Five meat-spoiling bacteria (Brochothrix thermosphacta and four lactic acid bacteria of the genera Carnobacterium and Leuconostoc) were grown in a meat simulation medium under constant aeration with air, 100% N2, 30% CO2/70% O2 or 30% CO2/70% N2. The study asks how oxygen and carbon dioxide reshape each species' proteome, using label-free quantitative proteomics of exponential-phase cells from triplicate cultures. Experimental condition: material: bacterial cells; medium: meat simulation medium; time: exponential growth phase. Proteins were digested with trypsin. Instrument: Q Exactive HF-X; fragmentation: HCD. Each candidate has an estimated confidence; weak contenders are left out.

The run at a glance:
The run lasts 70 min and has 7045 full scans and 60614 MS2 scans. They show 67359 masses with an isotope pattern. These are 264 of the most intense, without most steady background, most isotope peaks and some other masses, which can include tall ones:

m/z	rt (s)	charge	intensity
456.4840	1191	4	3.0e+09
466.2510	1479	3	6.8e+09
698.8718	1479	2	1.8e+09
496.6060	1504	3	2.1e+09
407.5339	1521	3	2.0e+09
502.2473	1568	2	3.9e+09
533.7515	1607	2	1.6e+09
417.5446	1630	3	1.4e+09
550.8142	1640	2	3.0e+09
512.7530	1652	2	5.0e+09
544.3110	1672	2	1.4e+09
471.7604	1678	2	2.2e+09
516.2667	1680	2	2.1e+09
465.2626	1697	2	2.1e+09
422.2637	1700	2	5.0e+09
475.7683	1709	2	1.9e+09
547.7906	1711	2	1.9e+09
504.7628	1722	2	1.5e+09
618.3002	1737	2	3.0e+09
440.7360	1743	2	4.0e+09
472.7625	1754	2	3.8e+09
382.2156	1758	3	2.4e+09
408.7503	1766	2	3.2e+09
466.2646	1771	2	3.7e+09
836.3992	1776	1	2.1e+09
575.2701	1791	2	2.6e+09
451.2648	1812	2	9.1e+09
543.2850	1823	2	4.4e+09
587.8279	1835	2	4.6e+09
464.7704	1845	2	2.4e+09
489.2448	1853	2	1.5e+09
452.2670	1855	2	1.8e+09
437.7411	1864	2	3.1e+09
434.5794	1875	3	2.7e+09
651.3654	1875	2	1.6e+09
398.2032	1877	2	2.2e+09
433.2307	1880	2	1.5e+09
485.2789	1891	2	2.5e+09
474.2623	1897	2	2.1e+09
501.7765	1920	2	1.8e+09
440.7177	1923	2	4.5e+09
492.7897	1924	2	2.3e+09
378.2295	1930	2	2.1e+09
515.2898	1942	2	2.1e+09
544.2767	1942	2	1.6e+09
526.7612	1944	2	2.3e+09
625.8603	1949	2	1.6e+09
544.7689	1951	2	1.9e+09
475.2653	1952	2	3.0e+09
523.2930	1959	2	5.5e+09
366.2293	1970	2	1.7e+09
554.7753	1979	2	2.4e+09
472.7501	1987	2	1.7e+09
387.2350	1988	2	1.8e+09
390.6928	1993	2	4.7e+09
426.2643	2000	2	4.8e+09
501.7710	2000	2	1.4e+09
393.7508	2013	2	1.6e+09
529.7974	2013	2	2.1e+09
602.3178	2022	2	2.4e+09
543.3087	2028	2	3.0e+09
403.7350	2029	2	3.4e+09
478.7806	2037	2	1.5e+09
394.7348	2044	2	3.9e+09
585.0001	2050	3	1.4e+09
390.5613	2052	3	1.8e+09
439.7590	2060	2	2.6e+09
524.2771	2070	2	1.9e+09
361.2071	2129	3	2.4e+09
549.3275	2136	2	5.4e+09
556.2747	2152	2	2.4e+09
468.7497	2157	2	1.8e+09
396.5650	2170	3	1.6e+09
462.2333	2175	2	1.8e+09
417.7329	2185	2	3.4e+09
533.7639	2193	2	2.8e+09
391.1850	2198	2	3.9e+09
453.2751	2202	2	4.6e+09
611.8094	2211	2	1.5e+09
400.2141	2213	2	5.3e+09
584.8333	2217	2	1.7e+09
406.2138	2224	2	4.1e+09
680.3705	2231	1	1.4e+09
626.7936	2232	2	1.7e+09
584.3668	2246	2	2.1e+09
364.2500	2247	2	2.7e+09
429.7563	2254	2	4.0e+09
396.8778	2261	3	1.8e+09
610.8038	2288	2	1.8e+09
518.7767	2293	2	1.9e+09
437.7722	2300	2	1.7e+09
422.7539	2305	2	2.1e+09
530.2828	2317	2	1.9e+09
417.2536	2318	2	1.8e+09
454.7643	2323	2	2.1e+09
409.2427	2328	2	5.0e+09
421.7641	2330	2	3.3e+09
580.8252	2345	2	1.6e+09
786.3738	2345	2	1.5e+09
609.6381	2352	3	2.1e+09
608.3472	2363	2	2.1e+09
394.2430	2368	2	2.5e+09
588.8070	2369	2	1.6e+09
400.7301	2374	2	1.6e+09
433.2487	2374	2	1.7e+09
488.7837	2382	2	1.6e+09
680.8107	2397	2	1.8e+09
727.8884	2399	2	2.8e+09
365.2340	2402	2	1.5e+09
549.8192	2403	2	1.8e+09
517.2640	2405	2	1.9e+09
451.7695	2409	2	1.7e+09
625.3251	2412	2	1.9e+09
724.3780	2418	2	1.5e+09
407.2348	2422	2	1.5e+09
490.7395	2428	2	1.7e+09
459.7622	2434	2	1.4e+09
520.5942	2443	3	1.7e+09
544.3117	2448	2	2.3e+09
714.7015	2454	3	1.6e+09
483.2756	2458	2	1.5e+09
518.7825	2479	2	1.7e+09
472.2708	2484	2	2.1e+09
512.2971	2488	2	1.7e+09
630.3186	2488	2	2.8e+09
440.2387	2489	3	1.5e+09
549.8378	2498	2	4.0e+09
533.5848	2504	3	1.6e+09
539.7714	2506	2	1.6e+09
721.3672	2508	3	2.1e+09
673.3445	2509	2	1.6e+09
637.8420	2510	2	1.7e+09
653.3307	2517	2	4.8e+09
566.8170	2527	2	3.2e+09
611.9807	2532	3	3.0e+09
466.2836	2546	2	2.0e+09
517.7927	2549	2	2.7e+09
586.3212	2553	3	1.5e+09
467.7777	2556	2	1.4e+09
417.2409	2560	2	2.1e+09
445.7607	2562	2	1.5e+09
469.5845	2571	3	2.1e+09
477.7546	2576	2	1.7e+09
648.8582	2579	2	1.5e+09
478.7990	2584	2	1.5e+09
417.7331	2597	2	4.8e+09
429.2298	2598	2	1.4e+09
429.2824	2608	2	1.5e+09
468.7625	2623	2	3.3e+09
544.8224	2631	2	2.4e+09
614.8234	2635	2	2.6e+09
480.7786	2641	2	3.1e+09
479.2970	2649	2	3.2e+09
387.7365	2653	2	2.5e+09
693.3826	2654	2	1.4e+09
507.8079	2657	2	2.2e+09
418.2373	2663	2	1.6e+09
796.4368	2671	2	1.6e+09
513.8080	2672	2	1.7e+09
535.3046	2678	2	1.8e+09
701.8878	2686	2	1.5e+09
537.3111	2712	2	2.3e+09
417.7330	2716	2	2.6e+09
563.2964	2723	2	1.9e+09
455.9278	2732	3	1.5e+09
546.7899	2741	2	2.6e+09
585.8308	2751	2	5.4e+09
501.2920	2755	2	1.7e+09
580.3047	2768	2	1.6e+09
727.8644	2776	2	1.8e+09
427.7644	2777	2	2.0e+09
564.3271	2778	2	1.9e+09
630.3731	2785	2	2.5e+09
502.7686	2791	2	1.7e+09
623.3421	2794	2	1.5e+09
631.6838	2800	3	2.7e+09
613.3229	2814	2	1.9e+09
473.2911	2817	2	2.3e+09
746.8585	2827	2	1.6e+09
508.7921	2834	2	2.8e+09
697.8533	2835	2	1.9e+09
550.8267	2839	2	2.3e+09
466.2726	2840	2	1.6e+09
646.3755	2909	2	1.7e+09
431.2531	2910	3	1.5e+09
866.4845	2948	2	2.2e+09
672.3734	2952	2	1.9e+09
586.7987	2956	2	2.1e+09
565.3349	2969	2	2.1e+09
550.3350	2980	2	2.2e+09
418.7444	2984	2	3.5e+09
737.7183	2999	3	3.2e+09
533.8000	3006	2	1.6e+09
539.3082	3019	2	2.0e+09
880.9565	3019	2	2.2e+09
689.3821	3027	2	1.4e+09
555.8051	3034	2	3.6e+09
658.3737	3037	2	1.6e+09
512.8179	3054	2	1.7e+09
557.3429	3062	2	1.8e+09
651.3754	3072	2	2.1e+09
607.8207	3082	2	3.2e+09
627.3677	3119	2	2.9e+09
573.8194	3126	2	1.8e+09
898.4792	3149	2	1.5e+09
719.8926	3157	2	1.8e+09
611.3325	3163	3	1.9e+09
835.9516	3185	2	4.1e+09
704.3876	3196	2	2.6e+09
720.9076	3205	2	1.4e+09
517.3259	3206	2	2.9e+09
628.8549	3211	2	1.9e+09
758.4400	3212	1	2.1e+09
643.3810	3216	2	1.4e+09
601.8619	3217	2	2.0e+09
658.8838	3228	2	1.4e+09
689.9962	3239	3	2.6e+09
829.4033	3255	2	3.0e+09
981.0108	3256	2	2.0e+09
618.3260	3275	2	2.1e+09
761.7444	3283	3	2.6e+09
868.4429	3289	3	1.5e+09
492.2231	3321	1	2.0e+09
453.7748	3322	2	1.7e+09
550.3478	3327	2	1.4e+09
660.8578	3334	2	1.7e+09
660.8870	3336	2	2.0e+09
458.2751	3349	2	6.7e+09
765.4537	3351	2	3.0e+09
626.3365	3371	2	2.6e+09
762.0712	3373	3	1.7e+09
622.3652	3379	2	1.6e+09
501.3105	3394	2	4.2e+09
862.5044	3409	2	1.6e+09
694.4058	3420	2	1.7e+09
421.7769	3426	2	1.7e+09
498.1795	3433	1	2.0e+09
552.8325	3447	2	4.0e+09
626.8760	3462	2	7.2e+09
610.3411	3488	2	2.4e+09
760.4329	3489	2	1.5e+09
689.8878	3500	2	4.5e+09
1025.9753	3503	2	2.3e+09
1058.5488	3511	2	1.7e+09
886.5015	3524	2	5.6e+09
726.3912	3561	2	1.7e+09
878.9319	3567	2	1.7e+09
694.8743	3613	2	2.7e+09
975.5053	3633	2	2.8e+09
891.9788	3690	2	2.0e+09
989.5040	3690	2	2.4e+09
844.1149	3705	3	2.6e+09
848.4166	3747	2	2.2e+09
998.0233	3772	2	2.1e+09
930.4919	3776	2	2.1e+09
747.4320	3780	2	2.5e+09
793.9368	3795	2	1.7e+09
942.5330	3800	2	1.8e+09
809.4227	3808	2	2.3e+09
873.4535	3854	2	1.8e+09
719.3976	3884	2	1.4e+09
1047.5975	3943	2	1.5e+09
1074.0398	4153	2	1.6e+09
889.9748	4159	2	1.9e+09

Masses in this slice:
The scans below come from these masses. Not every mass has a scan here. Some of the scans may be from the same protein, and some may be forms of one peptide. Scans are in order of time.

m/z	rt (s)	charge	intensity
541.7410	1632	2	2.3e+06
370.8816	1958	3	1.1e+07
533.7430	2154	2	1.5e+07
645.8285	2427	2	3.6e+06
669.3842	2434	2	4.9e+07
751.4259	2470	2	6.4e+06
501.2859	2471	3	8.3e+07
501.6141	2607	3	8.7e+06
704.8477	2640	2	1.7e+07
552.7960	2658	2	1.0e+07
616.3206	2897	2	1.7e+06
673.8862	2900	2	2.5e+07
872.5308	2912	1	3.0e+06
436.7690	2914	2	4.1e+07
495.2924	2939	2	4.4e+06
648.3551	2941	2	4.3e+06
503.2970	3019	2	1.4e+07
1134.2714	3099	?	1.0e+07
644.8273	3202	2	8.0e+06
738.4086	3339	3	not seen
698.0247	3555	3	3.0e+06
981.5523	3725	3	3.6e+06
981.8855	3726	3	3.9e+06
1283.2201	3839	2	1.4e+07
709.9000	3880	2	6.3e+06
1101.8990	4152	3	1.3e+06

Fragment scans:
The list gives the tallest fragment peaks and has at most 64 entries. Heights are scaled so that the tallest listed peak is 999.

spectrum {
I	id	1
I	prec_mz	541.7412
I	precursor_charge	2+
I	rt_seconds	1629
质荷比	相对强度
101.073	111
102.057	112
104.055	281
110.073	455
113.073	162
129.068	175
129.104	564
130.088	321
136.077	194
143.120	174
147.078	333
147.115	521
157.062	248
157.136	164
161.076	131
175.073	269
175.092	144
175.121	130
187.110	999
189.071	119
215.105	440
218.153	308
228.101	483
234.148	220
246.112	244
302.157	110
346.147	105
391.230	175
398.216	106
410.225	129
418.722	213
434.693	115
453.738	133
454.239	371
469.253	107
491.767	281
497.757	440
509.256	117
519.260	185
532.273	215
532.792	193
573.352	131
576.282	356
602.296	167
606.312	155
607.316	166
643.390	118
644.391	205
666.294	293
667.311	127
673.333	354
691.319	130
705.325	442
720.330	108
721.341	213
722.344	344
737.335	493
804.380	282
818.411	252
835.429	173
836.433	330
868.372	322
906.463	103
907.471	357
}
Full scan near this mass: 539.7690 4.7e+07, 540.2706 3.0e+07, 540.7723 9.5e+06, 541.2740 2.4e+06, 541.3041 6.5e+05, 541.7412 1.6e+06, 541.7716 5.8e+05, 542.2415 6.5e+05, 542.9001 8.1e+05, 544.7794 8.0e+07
Match: DVMAM[Oxidation]ENTR
Reliability: 99%
Source protein: Recombination protein RecR (recR, A0A9Q3SX27)
Assignments: immonium E 102.057; immonium M 104.055; y1 175.121; a2 187.110; b2 215.105; VMA internal 302.157; b3 346.147; y7²⁺ 434.693; y4 519.260; y5-CH4SO 602.296; y5 666.294; y6-CH4SO 673.333; y6 737.335; y7-CH4SO 804.380; y7 868.372

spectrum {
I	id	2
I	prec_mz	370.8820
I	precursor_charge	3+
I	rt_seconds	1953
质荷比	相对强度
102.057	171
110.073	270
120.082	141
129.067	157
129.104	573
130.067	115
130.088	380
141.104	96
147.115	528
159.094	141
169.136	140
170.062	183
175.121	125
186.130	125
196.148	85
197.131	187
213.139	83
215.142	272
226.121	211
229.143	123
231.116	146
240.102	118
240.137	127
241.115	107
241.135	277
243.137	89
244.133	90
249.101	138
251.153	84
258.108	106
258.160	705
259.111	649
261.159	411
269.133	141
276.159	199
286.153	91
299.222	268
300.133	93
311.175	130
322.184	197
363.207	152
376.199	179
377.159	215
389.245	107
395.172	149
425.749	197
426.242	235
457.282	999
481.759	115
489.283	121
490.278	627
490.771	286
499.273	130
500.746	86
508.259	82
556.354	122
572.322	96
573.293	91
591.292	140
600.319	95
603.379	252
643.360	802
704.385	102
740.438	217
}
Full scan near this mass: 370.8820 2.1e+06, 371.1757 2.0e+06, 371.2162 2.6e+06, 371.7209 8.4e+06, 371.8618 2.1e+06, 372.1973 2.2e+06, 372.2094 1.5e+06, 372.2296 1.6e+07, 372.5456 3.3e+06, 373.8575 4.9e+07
Match: LHTIEQKNK
Reliability: 30%
Source protein: Uncharacterized protein (KII88_05610, A0AB35G021), if the peptide is right
Assignments: immonium E 102.057; immonium H 110.073; y1-H2O 129.104; y1-NH3 130.088; y1 147.115; y2-NH3 244.133; b2 251.153; y2 261.159; b7²⁺ 425.749; y8-H2O²⁺ 490.278; y8-NH3²⁺ 490.771; b6-H2O 704.385

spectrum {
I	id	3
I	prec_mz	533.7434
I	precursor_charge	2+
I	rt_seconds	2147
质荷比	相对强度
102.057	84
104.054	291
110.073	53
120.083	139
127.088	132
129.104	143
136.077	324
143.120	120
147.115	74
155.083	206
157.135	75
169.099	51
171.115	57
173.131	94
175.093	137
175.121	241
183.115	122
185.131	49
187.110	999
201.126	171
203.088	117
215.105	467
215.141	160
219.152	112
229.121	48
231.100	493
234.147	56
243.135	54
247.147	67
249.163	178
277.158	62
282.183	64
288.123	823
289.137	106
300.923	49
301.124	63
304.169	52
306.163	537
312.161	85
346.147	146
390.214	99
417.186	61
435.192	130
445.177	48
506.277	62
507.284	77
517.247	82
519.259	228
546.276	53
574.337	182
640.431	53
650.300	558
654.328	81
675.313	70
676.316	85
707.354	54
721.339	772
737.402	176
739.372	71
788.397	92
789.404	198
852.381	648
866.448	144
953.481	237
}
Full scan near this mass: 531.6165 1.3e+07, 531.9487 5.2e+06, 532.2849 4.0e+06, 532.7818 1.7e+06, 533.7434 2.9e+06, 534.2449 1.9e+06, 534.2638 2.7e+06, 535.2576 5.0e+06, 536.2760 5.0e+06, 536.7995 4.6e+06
Against scan 1, this peptide measures about 16.00 Da lighter. Shared peaks include that scan's b2, b3, y1 and y4. Moved by the same mass: that scan's y5 to 650.300, y6 to 721.339, y7 to 852.381.
Match: DVMAMENTR
Reliability: 99%
Source protein: Recombination protein RecR (recR, A0A9Q3SX27)
Assignments: immonium E 102.057; immonium M 104.054; y1 175.121; a2 187.110; b2 215.105; b3 346.147; y3 390.214; b4 417.186; y4 519.259; y5 650.300; y6 721.339; y7 852.381

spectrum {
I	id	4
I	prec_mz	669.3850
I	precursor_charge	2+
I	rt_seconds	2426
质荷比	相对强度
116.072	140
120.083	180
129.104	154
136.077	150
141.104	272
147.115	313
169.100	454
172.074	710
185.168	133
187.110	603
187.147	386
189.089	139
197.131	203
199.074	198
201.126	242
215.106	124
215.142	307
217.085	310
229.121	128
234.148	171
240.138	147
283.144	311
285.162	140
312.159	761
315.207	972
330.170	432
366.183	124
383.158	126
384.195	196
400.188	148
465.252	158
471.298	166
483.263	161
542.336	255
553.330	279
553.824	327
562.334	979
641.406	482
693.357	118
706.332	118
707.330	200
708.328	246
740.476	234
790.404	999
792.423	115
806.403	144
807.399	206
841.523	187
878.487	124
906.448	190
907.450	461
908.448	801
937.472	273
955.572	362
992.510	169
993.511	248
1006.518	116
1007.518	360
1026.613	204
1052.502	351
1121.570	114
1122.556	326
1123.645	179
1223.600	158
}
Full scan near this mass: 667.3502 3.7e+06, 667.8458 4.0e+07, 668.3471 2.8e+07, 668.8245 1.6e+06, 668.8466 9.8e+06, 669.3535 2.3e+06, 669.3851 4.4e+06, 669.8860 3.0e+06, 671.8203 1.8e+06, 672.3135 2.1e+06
Match: DVPANTVVAGVPAK
Reliability: 99%
Source protein: 2,3,4,5-tetrahydropyridine-2,6-dicarboxylate N-acetyltransferase (dapH, A0ABM9V2E2)
Assignments: y1-H2O 129.104; y1 147.115; a2 187.110; y2-NH3 201.126; b2 215.106; PAN internal 283.144; b3 312.159; y3 315.207; PANT internal 384.195; y5 471.298; PANTV internal 483.263; y6 542.336; y12-H2O²⁺ 553.330; y12-NH3²⁺ 553.824; y12²⁺ 562.334; y7 641.406; y8 740.476; y9 841.523; y10 955.572; y11 1026.613
Apparently also in the isolation window: GNIDFPATTTGDK/2 at m/z 668.83, with b2 172.074; b3 285.162; b4 400.188; y8 790.404; y9 937.472; y10 1052.502

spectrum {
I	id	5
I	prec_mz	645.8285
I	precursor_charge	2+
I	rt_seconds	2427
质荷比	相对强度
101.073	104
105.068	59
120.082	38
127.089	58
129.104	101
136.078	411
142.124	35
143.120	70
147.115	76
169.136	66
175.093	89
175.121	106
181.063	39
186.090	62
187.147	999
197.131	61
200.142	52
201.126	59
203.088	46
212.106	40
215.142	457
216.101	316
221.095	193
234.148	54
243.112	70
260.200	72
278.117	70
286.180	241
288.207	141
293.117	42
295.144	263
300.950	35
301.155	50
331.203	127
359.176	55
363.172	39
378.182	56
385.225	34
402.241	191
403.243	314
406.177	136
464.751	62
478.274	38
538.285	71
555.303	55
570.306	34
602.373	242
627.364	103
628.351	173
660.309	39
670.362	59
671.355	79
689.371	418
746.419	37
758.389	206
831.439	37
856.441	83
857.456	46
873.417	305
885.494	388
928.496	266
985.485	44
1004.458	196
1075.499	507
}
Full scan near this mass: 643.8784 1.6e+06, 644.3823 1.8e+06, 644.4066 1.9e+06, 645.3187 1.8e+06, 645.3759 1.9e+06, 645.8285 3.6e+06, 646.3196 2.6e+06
Match: SQFPNQVSDIR
Reliability: 90%
Source protein: Alpha/beta hydrolase (KIJ12_06045, A0A9Q3SZ14)
Assignments: immonium Q 101.073; immonium F 120.082; y1 175.121; b2 216.101; y2 288.207; b3 363.172; y3-H2O 385.225; y8²⁺ 464.751; y9²⁺ 538.285; y7 831.439; y8 928.496

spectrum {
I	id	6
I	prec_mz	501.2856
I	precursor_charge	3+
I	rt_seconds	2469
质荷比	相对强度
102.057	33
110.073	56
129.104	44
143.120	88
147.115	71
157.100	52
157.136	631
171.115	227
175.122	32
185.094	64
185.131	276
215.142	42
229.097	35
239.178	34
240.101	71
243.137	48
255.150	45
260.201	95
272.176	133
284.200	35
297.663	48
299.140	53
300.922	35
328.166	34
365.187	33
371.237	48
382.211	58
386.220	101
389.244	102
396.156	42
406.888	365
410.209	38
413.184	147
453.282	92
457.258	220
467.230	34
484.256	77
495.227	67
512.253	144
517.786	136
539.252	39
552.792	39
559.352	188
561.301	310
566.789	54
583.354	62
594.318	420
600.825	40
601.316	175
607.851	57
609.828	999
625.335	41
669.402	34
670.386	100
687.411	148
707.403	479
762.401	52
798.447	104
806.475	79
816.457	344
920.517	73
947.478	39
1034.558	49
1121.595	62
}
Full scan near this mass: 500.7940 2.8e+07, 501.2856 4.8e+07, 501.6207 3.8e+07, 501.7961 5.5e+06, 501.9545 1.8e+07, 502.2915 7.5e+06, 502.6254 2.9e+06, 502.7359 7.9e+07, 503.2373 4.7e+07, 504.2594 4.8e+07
Match: IGIPSNNVLHANPR
Reliability: 99%
Source protein: Gamma-glutamyl-gamma-aminobutyrate hydrolase family protein (KIJ12_00695, A0A9Q3XTH6)
Assignments: immonium H 110.073; a2 143.120; PS-CO internal 157.100; b2 171.115; y1 175.122; PS internal 185.094; NN internal 229.097; y2-NH3 255.150; y2 272.176; b3 284.200; y5²⁺ 297.663; PSN internal 299.140; NNV internal 328.166; y3 386.220; y11³⁺ 406.888; PSNN internal 413.184; y4 457.258; PSNNV internal 512.253; y9²⁺ 517.786; y10-NH3²⁺ 552.792; y10²⁺ 561.301; y5 594.318; y11-H2O²⁺ 600.825; y11-NH3²⁺ 601.316; y11²⁺ 609.828; PSNNVL internal 625.335; y6 707.403; y7 806.475; y8 920.517; y9 1034.558; y10 1121.595

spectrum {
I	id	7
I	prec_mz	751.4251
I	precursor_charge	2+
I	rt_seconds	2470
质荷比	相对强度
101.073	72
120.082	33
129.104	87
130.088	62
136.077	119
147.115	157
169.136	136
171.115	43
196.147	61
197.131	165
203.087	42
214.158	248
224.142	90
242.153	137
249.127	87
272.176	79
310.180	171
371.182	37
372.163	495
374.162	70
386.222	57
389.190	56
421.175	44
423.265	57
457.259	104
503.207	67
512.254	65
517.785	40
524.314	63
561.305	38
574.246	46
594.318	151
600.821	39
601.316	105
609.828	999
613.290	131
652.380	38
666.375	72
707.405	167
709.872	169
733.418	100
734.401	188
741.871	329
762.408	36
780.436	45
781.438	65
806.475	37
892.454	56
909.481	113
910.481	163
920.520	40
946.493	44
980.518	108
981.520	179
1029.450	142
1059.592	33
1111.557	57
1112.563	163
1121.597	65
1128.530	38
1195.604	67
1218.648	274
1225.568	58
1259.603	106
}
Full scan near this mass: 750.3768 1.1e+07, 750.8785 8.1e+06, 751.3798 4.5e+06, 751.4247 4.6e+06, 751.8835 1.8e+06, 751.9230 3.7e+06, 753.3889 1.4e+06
Same neutral mass as scan 6, in a different charge state and at about the same time. The peaks in common include scan 6's y5, y6, y7, y8, y9²⁺, y10, y10²⁺ and y11²⁺.
Match: IGIPSNNVLHANPR
Reliability: 99%
Source protein: Gamma-glutamyl-gamma-aminobutyrate hydrolase family protein (KIJ12_00695, A0A9Q3XTH6)
Assignments: b2 171.115; y2 272.176; y3 386.222; y4 457.259; PSNNV internal 512.254; y9²⁺ 517.785; y10²⁺ 561.305; y5 594.318; y11-H2O²⁺ 600.821; y11-NH3²⁺ 601.316; y11²⁺ 609.828; y12²⁺ 666.375; y6 707.405; y7 806.475; y8 920.520; y10 1121.597; y11 1218.648
Apparently also in the isolation window: QLM[Oxidation]MAEQQTLYK/2 at m/z 750.38, with y1 147.115; b2 242.153; y2 310.180; b3 389.190; y3 423.265; y4 524.314; y5 652.380; y6 780.436; y7 909.481; y8 980.518; y9 1111.557

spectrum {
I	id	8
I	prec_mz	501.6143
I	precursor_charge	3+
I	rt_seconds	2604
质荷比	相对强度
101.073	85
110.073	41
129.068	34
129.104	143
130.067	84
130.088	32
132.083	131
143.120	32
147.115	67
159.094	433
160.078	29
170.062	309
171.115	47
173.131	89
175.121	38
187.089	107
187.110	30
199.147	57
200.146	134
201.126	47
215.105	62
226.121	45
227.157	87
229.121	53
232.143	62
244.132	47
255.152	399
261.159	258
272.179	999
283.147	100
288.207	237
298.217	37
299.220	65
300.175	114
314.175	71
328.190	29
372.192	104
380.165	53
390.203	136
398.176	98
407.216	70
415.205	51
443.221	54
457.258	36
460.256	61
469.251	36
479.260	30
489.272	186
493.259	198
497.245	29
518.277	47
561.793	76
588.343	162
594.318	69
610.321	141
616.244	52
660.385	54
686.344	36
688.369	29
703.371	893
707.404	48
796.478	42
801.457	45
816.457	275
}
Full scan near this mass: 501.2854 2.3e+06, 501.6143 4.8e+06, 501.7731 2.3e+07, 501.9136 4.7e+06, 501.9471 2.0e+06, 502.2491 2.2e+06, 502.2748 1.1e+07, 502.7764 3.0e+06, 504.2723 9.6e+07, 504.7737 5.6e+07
Match: IGIPSNN[Deamidated]VLHANPR
Reliability: 45%
Alternative assignments: IGIPSN[Deamidated]NVLHANPR (45%)
The peaks do not settle the modification site.
Source protein: Gamma-glutamyl-gamma-aminobutyrate hydrolase family protein (KIJ12_00695, A0A9Q3XTH6)
Assignments for the first candidate: immonium H 110.073; a2 143.120; b2 171.115; y1 175.121; y11³⁺ 407.216; y4 457.258; y9²⁺ 518.277; y10²⁺ 561.793; y5 594.318; y11²⁺ 610.321; y6 707.404

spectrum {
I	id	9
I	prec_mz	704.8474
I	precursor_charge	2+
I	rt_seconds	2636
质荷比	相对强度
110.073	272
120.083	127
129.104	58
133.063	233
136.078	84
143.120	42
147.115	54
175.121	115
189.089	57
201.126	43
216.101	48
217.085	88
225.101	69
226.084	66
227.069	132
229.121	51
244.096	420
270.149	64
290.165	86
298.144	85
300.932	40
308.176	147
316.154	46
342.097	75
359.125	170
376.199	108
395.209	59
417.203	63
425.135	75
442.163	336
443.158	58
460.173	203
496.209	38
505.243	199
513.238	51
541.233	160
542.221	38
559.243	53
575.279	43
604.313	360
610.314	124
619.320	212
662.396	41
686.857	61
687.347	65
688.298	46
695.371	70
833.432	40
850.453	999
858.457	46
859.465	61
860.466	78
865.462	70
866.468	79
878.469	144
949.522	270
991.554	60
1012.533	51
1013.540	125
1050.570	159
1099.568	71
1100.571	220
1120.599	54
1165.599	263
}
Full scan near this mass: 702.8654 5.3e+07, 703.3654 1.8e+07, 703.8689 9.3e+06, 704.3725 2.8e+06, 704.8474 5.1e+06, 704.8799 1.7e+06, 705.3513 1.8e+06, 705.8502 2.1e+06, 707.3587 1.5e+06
Match: DQDTVFVVENSR
Reliability: 99%
Source protein: Recombination protein RecR (recR, A0A9Q3SX27)
Assignments: immonium F 120.083; y1 175.121; DT-CO internal 189.089; TV internal 201.126; a2 216.101; DT internal 217.085; b2-H2O 226.084; b2-NH3 227.069; VE internal 229.121; b2 244.096; DTV-H2O internal 298.144; DTV internal 316.154; b3-NH3 342.097; b3 359.125; y3 376.199; b4-H2O 442.163; b4 460.173; y4 505.243; b5-H2O 541.233; b5-NH3 542.221; b5 559.243; y5 604.313; b6-H2O 688.298; y7-NH3 833.432; y7 850.453; y8 949.522; y9 1050.570; y10 1165.599
Apparently also in the isolation window: GIHSFYNLSAAAR/2 at m/z 703.87, with b3 308.176; b4 395.209; y8 865.462; y9 1012.533; y10 1099.568

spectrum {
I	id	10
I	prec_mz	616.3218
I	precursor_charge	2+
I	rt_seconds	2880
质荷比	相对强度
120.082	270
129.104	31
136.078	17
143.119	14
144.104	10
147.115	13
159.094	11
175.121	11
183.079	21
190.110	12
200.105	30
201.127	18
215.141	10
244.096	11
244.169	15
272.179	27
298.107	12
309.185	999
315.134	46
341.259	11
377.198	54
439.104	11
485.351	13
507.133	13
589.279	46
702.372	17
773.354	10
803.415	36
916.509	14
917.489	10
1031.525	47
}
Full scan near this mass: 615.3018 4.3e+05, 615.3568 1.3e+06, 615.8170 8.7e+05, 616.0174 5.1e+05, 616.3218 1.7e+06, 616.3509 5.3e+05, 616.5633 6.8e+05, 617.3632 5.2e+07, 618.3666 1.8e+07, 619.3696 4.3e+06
Match: none found

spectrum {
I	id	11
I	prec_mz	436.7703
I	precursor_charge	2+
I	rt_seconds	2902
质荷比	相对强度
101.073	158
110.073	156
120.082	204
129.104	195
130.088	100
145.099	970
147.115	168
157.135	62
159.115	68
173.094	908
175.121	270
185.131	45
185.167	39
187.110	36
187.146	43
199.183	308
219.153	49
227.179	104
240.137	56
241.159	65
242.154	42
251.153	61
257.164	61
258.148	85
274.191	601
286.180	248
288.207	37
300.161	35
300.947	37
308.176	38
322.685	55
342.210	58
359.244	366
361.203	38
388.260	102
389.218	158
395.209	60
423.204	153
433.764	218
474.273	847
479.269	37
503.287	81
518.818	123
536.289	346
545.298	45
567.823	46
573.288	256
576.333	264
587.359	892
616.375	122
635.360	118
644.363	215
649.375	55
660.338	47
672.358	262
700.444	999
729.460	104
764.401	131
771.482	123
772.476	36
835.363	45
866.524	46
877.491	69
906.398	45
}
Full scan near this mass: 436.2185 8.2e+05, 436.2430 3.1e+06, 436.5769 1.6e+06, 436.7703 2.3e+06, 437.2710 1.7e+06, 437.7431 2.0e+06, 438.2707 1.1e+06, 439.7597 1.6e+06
Match: TALIDALR
Reliability: 99%
Source protein: 2,3,4,5-tetrahydropyridine-2,6-dicarboxylate N-acetyltransferase (dapH, A0ABM9V2E2)
Assignments: a2 145.099; AL-CO internal 157.135; b2 173.094; y1 175.121; AL internal 185.131; LI-CO internal 199.183; LI internal 227.179; b3 286.180; y2 288.207; IDA internal 300.161; y6-NH3²⁺ 342.210; y3 359.244; y4 474.273; y5 587.359; y6 700.444; y7 771.482
Apparently also in the isolation window: LRDMGVVFDVR/3 at m/z 436.24, with y2 274.191; y3 389.218; y4 536.289; b5 573.288; y5 635.360; b6 672.358

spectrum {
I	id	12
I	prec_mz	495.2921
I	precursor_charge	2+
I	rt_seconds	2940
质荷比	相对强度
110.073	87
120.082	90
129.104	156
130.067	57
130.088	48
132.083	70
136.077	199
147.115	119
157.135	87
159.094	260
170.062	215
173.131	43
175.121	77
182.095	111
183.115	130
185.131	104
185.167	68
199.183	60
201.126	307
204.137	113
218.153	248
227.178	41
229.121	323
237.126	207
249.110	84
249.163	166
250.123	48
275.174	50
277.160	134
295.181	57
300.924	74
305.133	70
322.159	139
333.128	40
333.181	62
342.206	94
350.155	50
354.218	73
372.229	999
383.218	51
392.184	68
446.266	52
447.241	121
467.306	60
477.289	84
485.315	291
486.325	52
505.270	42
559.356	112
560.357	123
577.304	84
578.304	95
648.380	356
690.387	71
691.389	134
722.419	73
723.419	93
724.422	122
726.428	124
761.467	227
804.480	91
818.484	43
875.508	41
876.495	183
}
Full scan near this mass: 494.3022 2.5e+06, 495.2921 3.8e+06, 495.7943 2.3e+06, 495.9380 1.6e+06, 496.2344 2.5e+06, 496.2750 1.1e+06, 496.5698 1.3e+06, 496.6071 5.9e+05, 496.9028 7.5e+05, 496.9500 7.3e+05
Match: LDIYLPAGK
Reliability: 99%
Source protein: Alpha/beta hydrolase (KIJ12_06045, A0A9Q3SZ14)
Assignments: y1-H2O 129.104; y1-NH3 130.088; immonium Y 136.077; y1 147.115; a2 201.126; y2 204.137; b2 229.121; IY-CO internal 249.163; y3 275.174; IY internal 277.160; b3 342.206; y4-H2O 354.218; y4 372.229; DIY internal 392.184; y5 485.315; b4 505.270; y6 648.380; y7 761.467; y8 876.495

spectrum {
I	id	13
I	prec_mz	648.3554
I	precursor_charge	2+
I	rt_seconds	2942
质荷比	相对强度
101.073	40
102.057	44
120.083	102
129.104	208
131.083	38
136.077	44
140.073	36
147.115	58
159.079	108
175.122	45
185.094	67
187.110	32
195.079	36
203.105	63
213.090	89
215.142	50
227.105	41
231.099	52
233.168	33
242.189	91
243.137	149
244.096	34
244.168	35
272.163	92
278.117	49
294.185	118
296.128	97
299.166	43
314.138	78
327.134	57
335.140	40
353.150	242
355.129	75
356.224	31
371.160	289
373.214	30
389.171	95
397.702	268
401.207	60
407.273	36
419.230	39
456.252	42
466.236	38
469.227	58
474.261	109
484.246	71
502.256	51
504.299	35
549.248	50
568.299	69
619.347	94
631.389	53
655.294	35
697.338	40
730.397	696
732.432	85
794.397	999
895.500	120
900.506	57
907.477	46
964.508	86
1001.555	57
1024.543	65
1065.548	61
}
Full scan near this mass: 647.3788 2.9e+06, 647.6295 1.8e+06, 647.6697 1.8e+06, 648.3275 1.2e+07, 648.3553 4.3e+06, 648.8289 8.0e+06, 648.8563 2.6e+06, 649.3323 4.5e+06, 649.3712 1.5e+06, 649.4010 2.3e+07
Match: SALEYLSINSAK
Reliability: 90%
Source protein: Alpha/beta hydrolase (KIJ12_06045, A0A9Q3SZ14)
Assignments: immonium E 102.057; y1-H2O 129.104; a2 131.083; immonium Y 136.077; y1 147.115; b2 159.079; a3 244.168; b3 272.163; a4 373.214; b4 401.207; y4 419.230; y6 619.347; y7 732.432; y8 895.500; y9 1024.543
Apparently also in the isolation window: ETTGLPEVFM[Oxidation]R/2 at m/z 648.33, with y1 175.122; b2 231.099; b4 389.171; y3 469.227; b5 502.256; y4 568.299; y5 697.338; y6 794.397; y7 907.477; y8 964.508; y9 1065.548

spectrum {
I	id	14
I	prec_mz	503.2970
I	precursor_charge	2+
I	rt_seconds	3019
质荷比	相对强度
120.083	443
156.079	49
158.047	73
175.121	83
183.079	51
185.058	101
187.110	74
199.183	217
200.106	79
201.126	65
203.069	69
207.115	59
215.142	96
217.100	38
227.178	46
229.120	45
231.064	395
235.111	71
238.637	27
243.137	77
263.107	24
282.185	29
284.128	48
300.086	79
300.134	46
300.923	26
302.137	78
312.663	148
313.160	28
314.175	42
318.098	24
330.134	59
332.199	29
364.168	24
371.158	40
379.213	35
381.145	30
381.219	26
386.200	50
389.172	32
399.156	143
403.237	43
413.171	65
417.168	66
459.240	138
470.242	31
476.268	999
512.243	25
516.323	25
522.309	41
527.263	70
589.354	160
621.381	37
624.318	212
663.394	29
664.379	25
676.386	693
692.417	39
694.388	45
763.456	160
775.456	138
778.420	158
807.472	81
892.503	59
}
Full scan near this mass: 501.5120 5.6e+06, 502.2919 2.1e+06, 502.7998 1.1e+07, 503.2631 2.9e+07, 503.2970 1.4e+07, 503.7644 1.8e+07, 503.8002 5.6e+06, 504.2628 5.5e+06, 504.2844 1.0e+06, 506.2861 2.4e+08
Match: LIDFIANAK as its M+1 isotope
Reliability: 65%
Source protein: 2,3,4,5-tetrahydropyridine-2,6-dicarboxylate N-acetyltransferase (dapH, A0ABM9V2E2), if the peptide is right
Assignments: immonium F 120.083; a2 199.183; y2-NH3 201.126; b2 227.178; y3 332.199; y4 403.237; y5 516.323; y6 663.394; y7 778.420

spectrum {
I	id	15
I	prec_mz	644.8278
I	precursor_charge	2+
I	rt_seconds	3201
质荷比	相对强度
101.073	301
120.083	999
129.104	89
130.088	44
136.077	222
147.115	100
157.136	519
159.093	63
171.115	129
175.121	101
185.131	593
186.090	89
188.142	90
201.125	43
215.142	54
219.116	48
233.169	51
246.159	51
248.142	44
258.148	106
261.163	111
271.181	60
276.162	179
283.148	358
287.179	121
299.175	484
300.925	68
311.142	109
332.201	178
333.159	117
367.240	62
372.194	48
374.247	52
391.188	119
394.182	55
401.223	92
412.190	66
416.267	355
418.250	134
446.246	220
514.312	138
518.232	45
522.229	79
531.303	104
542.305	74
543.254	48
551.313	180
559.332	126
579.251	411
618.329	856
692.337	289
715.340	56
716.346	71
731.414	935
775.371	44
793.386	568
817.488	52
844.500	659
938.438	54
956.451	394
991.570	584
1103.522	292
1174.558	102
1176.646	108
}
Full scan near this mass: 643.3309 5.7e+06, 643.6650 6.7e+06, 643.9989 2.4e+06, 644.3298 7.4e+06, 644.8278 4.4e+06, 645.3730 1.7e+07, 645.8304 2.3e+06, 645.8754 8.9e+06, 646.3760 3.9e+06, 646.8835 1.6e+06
Match: LAFYTLGMDEK as its M+1 isotope
Reliability: 99%
Source protein: Recombination protein RecR (recR, A0A9Q3SX27)
Assignments: immonium F 120.083; y1-H2O 129.104; y1-NH3 130.088; immonium Y 136.077; y1 147.115; a2 157.136; b2 185.131; y2-H2O 258.148; y2 276.162; b3 332.201; y3 391.188; FYT-H2O internal 394.182; FYT internal 412.190; y4 522.229; y9-H2O²⁺ 543.254; y5 579.251; y6 692.337; y7-H2O 775.371; y7 793.386; y8-H2O 938.438; y8 956.451; y9 1103.522; y10 1174.558

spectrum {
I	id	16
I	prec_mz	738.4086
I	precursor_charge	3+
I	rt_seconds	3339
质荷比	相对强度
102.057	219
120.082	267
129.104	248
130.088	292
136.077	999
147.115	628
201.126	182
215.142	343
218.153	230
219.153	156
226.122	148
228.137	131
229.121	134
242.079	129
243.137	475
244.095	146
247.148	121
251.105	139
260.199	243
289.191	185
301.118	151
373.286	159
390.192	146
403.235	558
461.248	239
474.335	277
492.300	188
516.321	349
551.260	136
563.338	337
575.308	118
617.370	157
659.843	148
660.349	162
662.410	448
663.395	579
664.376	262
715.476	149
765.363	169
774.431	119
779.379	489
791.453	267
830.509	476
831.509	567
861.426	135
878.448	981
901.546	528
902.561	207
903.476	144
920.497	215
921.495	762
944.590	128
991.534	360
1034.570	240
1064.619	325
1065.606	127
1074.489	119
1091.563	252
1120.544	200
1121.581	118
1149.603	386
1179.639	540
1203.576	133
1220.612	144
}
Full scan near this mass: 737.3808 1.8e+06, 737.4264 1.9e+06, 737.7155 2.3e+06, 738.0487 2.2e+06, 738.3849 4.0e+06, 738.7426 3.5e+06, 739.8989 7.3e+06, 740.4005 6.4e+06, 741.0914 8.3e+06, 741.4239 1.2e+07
Match: LAHGLAVGSDIDYADQLTLIK
Reliability: 99%
Source protein: Recombination protein RecR (recR, A0A9Q3SX27)
Assignments: y1-H2O 129.104; y1-NH3 130.088; immonium Y 136.077; y1 147.115; DI-CO internal 201.126; LT internal 215.142; AVG internal 228.137; DI internal 229.121; DQ internal 244.095; y2 260.199; y3 373.286; b10²⁺ 461.248; y4 474.335; b5 492.300; b6 563.338; b12²⁺ 575.308; b7 662.410; y6 715.476; y7 830.509; y8 901.546; b10-H2O 903.476; b10 921.495; b11 1034.570; y9 1064.619; b12 1149.603; y10 1179.639

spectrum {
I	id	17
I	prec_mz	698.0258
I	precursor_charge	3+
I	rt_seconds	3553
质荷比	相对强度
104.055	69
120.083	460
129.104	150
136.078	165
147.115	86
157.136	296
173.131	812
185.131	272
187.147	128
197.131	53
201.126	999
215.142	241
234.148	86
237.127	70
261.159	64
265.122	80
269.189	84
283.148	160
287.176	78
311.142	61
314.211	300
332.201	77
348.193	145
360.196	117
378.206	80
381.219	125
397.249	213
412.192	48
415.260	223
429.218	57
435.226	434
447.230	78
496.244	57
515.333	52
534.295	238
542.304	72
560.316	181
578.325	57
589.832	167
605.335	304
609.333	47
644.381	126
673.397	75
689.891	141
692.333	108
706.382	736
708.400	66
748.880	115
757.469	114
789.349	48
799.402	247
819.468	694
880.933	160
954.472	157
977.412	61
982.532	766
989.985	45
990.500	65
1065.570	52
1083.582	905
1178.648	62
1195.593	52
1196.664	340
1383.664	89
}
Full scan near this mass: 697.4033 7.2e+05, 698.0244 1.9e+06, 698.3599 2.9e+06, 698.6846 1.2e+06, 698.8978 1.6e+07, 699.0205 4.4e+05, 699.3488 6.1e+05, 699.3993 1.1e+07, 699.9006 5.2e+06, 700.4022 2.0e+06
Match: LAFYTLGMDEKDVLDFSK
Reliability: 99%
Source protein: Recombination protein RecR (recR, A0A9Q3SX27)
Assignments: immonium M 104.055; immonium F 120.083; y1-H2O 129.104; immonium Y 136.078; y1 147.115; a2 157.136; b2 185.131; y2 234.148; b3 332.201; YTL-H2O internal 360.196; YTL internal 378.206; y3 381.219; FYT internal 412.192; YTLG internal 435.226; y4 496.244; y5 609.333; y12²⁺ 692.333; y6 708.400; y13²⁺ 748.880; y14²⁺ 799.402; y15²⁺ 880.933; y16²⁺ 954.472; y17²⁺ 989.985; y10 1195.593; y12 1383.664

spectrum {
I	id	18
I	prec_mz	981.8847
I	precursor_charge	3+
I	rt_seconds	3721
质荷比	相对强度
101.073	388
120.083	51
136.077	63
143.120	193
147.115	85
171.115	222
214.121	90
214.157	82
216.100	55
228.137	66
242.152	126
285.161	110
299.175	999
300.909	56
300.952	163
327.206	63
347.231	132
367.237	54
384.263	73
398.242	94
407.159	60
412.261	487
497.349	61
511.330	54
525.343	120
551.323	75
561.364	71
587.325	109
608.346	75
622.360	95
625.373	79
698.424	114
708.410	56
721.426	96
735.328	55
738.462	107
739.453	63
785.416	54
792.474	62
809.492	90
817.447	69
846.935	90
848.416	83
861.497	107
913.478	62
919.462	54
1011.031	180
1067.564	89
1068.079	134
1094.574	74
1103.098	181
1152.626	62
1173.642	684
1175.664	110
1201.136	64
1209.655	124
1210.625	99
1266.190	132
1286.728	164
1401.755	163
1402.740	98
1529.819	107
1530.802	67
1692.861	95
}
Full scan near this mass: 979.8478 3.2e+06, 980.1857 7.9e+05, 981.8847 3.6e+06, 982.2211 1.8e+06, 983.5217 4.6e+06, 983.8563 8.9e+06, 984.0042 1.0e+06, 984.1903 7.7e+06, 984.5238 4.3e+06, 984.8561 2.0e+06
Match: GLQIINVALGGTLYQDLPSQYHTLTVK as its M+1 isotope
Reliability: 99%
Source protein: Gamma-glutamyl-gamma-aminobutyrate hydrolase family protein (KIJ12_00695, A0A9Q3XTH6)
Assignments: immonium Q 101.073; immonium Y 136.077; a2 143.120; y1 147.115; b2 171.115; NV internal 214.121; LQ-CO internal 214.157; SQ internal 216.100; IN internal 228.137; LQ internal 242.152; NVA internal 285.161; b3 299.175; INV internal 327.206; y3 347.231; a4 384.263; INVA internal 398.242; YQD internal 407.159; b4 412.261; a5 497.349; b5 525.343; y5 561.364; y10²⁺ 587.325; b6-NH3 622.360; y6 698.424; b7-NH3 721.426; b7 738.462; b8-NH3 792.474; b8 809.492; y14²⁺ 846.935; y7 861.497; y18²⁺ 1011.031; y19²⁺ 1067.564; y20-NH3²⁺ 1094.574; y20²⁺ 1103.098; y21²⁺ 1152.626; y10 1173.642; y22-NH3²⁺ 1201.136; y22²⁺ 1209.655; y23²⁺ 1266.190; y11 1286.728; y12 1401.755; y13 1529.819; y14 1692.861

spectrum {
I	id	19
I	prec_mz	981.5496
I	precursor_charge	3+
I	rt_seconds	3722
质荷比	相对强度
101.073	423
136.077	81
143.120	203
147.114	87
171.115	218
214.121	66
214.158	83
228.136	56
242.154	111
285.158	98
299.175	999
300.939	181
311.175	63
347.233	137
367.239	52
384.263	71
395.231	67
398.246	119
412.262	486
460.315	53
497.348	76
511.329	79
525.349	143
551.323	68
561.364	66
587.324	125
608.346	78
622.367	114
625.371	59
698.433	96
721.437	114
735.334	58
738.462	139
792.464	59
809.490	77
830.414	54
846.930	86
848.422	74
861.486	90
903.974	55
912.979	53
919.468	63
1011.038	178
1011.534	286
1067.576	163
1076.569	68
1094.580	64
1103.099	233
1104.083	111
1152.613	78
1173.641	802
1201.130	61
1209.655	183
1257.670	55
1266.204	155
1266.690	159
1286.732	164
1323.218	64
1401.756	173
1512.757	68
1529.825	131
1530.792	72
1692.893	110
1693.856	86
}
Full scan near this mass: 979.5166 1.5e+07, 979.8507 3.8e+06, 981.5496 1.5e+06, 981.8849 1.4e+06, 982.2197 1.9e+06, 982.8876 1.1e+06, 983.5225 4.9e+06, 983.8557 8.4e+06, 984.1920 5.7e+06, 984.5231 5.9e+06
Match: GLQIINVALGGTLYQDLPSQYHTLTVK
Reliability: 99%
Source protein: Gamma-glutamyl-gamma-aminobutyrate hydrolase family protein (KIJ12_00695, A0A9Q3XTH6)
Assignments: immonium Q 101.073; immonium Y 136.077; a2 143.120; y1 147.114; b2 171.115; NV internal 214.121; LQ-CO internal 214.158; IN internal 228.136; LQ internal 242.154; NVA internal 285.158; b3 299.175; y3 347.233; a4 384.263; b4-NH3 395.231; INVA internal 398.246; b4 412.262; y4 460.315; a5 497.348; b5 525.349; y5 561.364; y10²⁺ 587.324; b6-NH3 622.367; y6 698.433; b7-NH3 721.437; b7 738.462; b8-NH3 792.464; b8 809.490; y14²⁺ 846.930; y7 861.486; y18²⁺ 1011.038; y18²⁺ M+1 1011.534; y19²⁺ 1067.576; y9 1076.569; y20-NH3²⁺ 1094.580; y20²⁺ 1103.099; y21²⁺ 1152.613; y10 1173.641; y22-NH3²⁺ 1201.130; y22²⁺ 1209.655; y23-NH3²⁺ 1257.670; y23²⁺ 1266.204; y11 1286.732; y12 1401.756; y13-NH3 1512.757; y13 1529.825; y14 1692.893

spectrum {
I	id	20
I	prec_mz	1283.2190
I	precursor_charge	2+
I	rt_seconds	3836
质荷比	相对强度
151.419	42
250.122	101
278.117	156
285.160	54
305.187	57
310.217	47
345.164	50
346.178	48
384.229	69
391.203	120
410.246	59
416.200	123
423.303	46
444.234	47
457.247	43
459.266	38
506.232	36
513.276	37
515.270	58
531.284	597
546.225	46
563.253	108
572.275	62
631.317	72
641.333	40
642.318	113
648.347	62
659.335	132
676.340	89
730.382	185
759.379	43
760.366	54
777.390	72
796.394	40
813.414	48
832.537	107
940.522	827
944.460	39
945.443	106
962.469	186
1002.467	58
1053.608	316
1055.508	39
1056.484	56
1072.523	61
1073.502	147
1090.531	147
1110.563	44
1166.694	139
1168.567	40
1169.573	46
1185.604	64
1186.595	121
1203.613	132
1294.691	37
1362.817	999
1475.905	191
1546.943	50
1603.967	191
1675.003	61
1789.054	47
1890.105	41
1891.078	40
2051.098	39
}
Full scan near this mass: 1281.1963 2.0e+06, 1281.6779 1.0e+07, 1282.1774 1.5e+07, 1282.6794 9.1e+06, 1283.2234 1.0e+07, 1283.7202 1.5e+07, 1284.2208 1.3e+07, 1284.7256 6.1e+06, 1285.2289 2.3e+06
Match: NYIDGLTNAGALPVILPIAQPESAK
Reliability: 99%
Source protein: Gamma-glutamyl-gamma-aminobutyrate hydrolase family protein (KIJ12_00695, A0A9Q3XTH6)
Assignments: a2 250.122; b2 278.117; y3 305.187; LPV internal 310.217; b3 391.203; PIAQ internal 410.246; LPVI internal 423.303; b4 506.232; y5-H2O 513.276; y5 531.284; b5-NH3 546.225; b5 563.253; y6-H2O 641.333; y6-NH3 642.318; a6 648.347; b6 676.340; y7 730.382; b7-H2O 759.379; b7-NH3 760.366; b7 777.390; y9 940.522; b9-H2O 944.460; b9-NH3 945.443; b9 962.469; b10-NH3 1002.467; y10 1053.608; b11-H2O 1072.523; b11-NH3 1073.502; b11 1090.531; y11 1166.694; b12-H2O 1185.604; b12-NH3 1186.595; b12 1203.613; y13 1362.817; y14 1475.905; y15 1546.943; y16 1603.967; y17 1675.003; y18 1789.054; y19 1890.105

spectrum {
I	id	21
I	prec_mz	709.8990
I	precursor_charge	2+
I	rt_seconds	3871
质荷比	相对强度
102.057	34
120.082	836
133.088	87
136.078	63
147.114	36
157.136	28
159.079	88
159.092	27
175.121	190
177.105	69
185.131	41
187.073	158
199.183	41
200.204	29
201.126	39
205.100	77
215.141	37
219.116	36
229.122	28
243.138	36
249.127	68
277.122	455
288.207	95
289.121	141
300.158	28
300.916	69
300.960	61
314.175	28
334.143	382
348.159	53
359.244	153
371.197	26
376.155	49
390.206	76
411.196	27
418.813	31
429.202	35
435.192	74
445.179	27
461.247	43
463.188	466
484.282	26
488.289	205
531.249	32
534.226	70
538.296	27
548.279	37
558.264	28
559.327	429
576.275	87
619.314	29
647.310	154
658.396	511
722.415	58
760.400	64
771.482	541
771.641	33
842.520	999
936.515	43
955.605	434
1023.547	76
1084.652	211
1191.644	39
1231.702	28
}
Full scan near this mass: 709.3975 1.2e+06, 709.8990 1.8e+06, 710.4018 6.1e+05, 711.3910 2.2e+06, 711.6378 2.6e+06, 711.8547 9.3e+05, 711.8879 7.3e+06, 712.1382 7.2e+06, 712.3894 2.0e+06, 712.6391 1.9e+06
Match: DAFEIALVAEAIR as its M+1 isotope
Reliability: 99%
Source protein: Gamma-glutamyl-gamma-aminobutyrate hydrolase family protein (KIJ12_00695, A0A9Q3XTH6)
Assignments: immonium E 102.057; immonium F 120.082; IA-CO internal 157.136; a2 159.079; y1 175.121; IA internal 185.131; b2 187.073; EI-CO internal 215.141; AF internal 219.116; EI internal 243.138; FE-CO internal 249.127; FE internal 277.122; y2 288.207; VAE internal 300.158; EIA internal 314.175; b3 334.143; AFE internal 348.159; y3 359.244; VAEA internal 371.197; FEI internal 390.206; a4 435.192; b4-H2O 445.179; AFEI internal 461.247; b4 463.188; y4 488.289; a5 548.279; b5-H2O 558.264; y5 559.327; b5 576.275; a6 619.314; b6 647.310; y6 658.396; b7 760.400; y7 771.482; y8 842.520; y9 955.605; y10 1084.652

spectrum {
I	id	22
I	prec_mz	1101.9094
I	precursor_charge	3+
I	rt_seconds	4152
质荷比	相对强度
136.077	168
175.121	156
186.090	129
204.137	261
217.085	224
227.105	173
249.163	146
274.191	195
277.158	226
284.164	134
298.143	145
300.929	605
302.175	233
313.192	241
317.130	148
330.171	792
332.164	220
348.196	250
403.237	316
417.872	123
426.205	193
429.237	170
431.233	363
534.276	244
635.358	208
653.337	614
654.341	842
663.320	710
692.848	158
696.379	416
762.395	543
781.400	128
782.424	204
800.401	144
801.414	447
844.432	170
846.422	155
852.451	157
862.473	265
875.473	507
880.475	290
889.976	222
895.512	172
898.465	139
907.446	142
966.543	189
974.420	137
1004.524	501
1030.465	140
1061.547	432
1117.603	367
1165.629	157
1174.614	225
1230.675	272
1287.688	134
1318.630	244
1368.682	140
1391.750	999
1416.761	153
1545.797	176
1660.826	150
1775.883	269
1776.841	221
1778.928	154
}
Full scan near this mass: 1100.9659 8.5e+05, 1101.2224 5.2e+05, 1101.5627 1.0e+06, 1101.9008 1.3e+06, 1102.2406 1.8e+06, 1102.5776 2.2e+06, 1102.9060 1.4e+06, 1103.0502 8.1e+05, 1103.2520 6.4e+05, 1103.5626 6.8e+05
Match: IYAVQWHPEM[Oxidation]LLMGQVPEAQALFNAFVGK
Reliability: 50%
Alternative assignments: IYAVQWHPEMLLM[Oxidation]GQVPEAQALFNAFVGK (40%)
The peaks do not settle the modification site.
Source protein: Gamma-glutamyl-gamma-aminobutyrate hydrolase family protein (KIJ12_00695, A0A9Q3XTH6)
Assignments for the first candidate: immonium Y 136.077; y2 204.137; a2 249.163; b2 277.158; PEA internal 298.143; QAL internal 313.192; MGQ internal 317.130; b3 348.196; PEAQ internal 426.205; y6 635.358; b11²⁺ 692.848; y13²⁺ 696.379; y7 782.424; y8 895.512; b7 898.465; b15²⁺ 907.446; y9 966.543; y13 1391.750

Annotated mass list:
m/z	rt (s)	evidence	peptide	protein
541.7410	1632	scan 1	DVMAM[Oxidation]ENTR	recR
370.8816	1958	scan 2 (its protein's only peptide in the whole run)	LHTIEQKNK (only a guess)	Uncharacterized protein (A0AB35G021), if the peptide is right (rests on one peptide)
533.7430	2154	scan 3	DVMAMENTR	recR
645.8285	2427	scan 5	SQFPNQVSDIR	Alpha/beta hydrolase (A0A9Q3SZ14)
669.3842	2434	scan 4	DVPANTVVAGVPAK	dapH
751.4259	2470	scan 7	IGIPSNNVLHANPR	Gamma-glutamyl-gamma-aminobutyrate hydrolase family protein (A0A9Q3XTH6)
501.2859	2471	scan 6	IGIPSNNVLHANPR	Gamma-glutamyl-gamma-aminobutyrate hydrolase family protein (A0A9Q3XTH6)
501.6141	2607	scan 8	IGIPSNN[Deamidated]VLHANPR (site uncertain)	Gamma-glutamyl-gamma-aminobutyrate hydrolase family protein (A0A9Q3XTH6)
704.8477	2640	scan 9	DQDTVFVVENSR	recR
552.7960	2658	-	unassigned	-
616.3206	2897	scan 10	unassigned	-
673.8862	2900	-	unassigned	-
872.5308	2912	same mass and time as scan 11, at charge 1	TALIDALR	dapH
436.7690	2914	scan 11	TALIDALR	dapH
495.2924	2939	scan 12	LDIYLPAGK	Alpha/beta hydrolase (A0A9Q3SZ14)
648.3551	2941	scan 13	SALEYLSINSAK	Alpha/beta hydrolase (A0A9Q3SZ14)
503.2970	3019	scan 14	LIDFIANAK as its M+1 isotope (uncertain)	dapH, if the peptide is right
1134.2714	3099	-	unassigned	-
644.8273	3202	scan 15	LAFYTLGMDEK as its M+1 isotope	recR
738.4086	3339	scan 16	LAHGLAVGSDIDYADQLTLIK	recR
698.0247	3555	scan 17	LAFYTLGMDEKDVLDFSK	recR
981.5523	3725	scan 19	GLQIINVALGGTLYQDLPSQYHTLTVK	Gamma-glutamyl-gamma-aminobutyrate hydrolase family protein (A0A9Q3XTH6)
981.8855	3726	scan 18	GLQIINVALGGTLYQDLPSQYHTLTVK as its M+1 isotope	Gamma-glutamyl-gamma-aminobutyrate hydrolase family protein (A0A9Q3XTH6)
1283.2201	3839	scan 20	NYIDGLTNAGALPVILPIAQPESAK	Gamma-glutamyl-gamma-aminobutyrate hydrolase family protein (A0A9Q3XTH6)
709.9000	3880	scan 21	DAFEIALVAEAIR as its M+1 isotope	Gamma-glutamyl-gamma-aminobutyrate hydrolase family protein (A0A9Q3XTH6)
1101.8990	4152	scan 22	IYAVQWHPEM[Oxidation]LLMGQVPEAQALFNAFVGK (site uncertain)	Gamma-glutamyl-gamma-aminobutyrate hydrolase family protein (A0A9Q3XTH6)

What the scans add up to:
- Scans 1, 3, 9, 15, 16 and 17: 5 peptides of Recombination protein RecR (recR, A0A9Q3SX27). These scans cover residues 28-45, 80-100 and 173-193 of its 201 residues.
- Scans 4 and 11: 2 peptides of 2,3,4,5-tetrahydropyridine-2,6-dicarboxylate N-acetyltransferase (dapH, A0ABM9V2E2). These scans cover residues 200-213 and 226-233 of its 235 residues. Scan 14 may belong here too.
- Scans 5, 12 and 13: 3 peptides of Alpha/beta hydrolase (KIJ12_06045, A0A9Q3SZ14). These scans cover residues 36-44 and 94-116 of its 296 residues.
- Scans 6, 7, 8, 18, 19, 20, 21 and 22: 5 peptides of Gamma-glutamyl-gamma-aminobutyrate hydrolase family protein (KIJ12_00695, A0A9Q3XTH6). These scans cover residues 5-18, 30-54, 92-104, 115-141 and 210-238 of its 239 residues.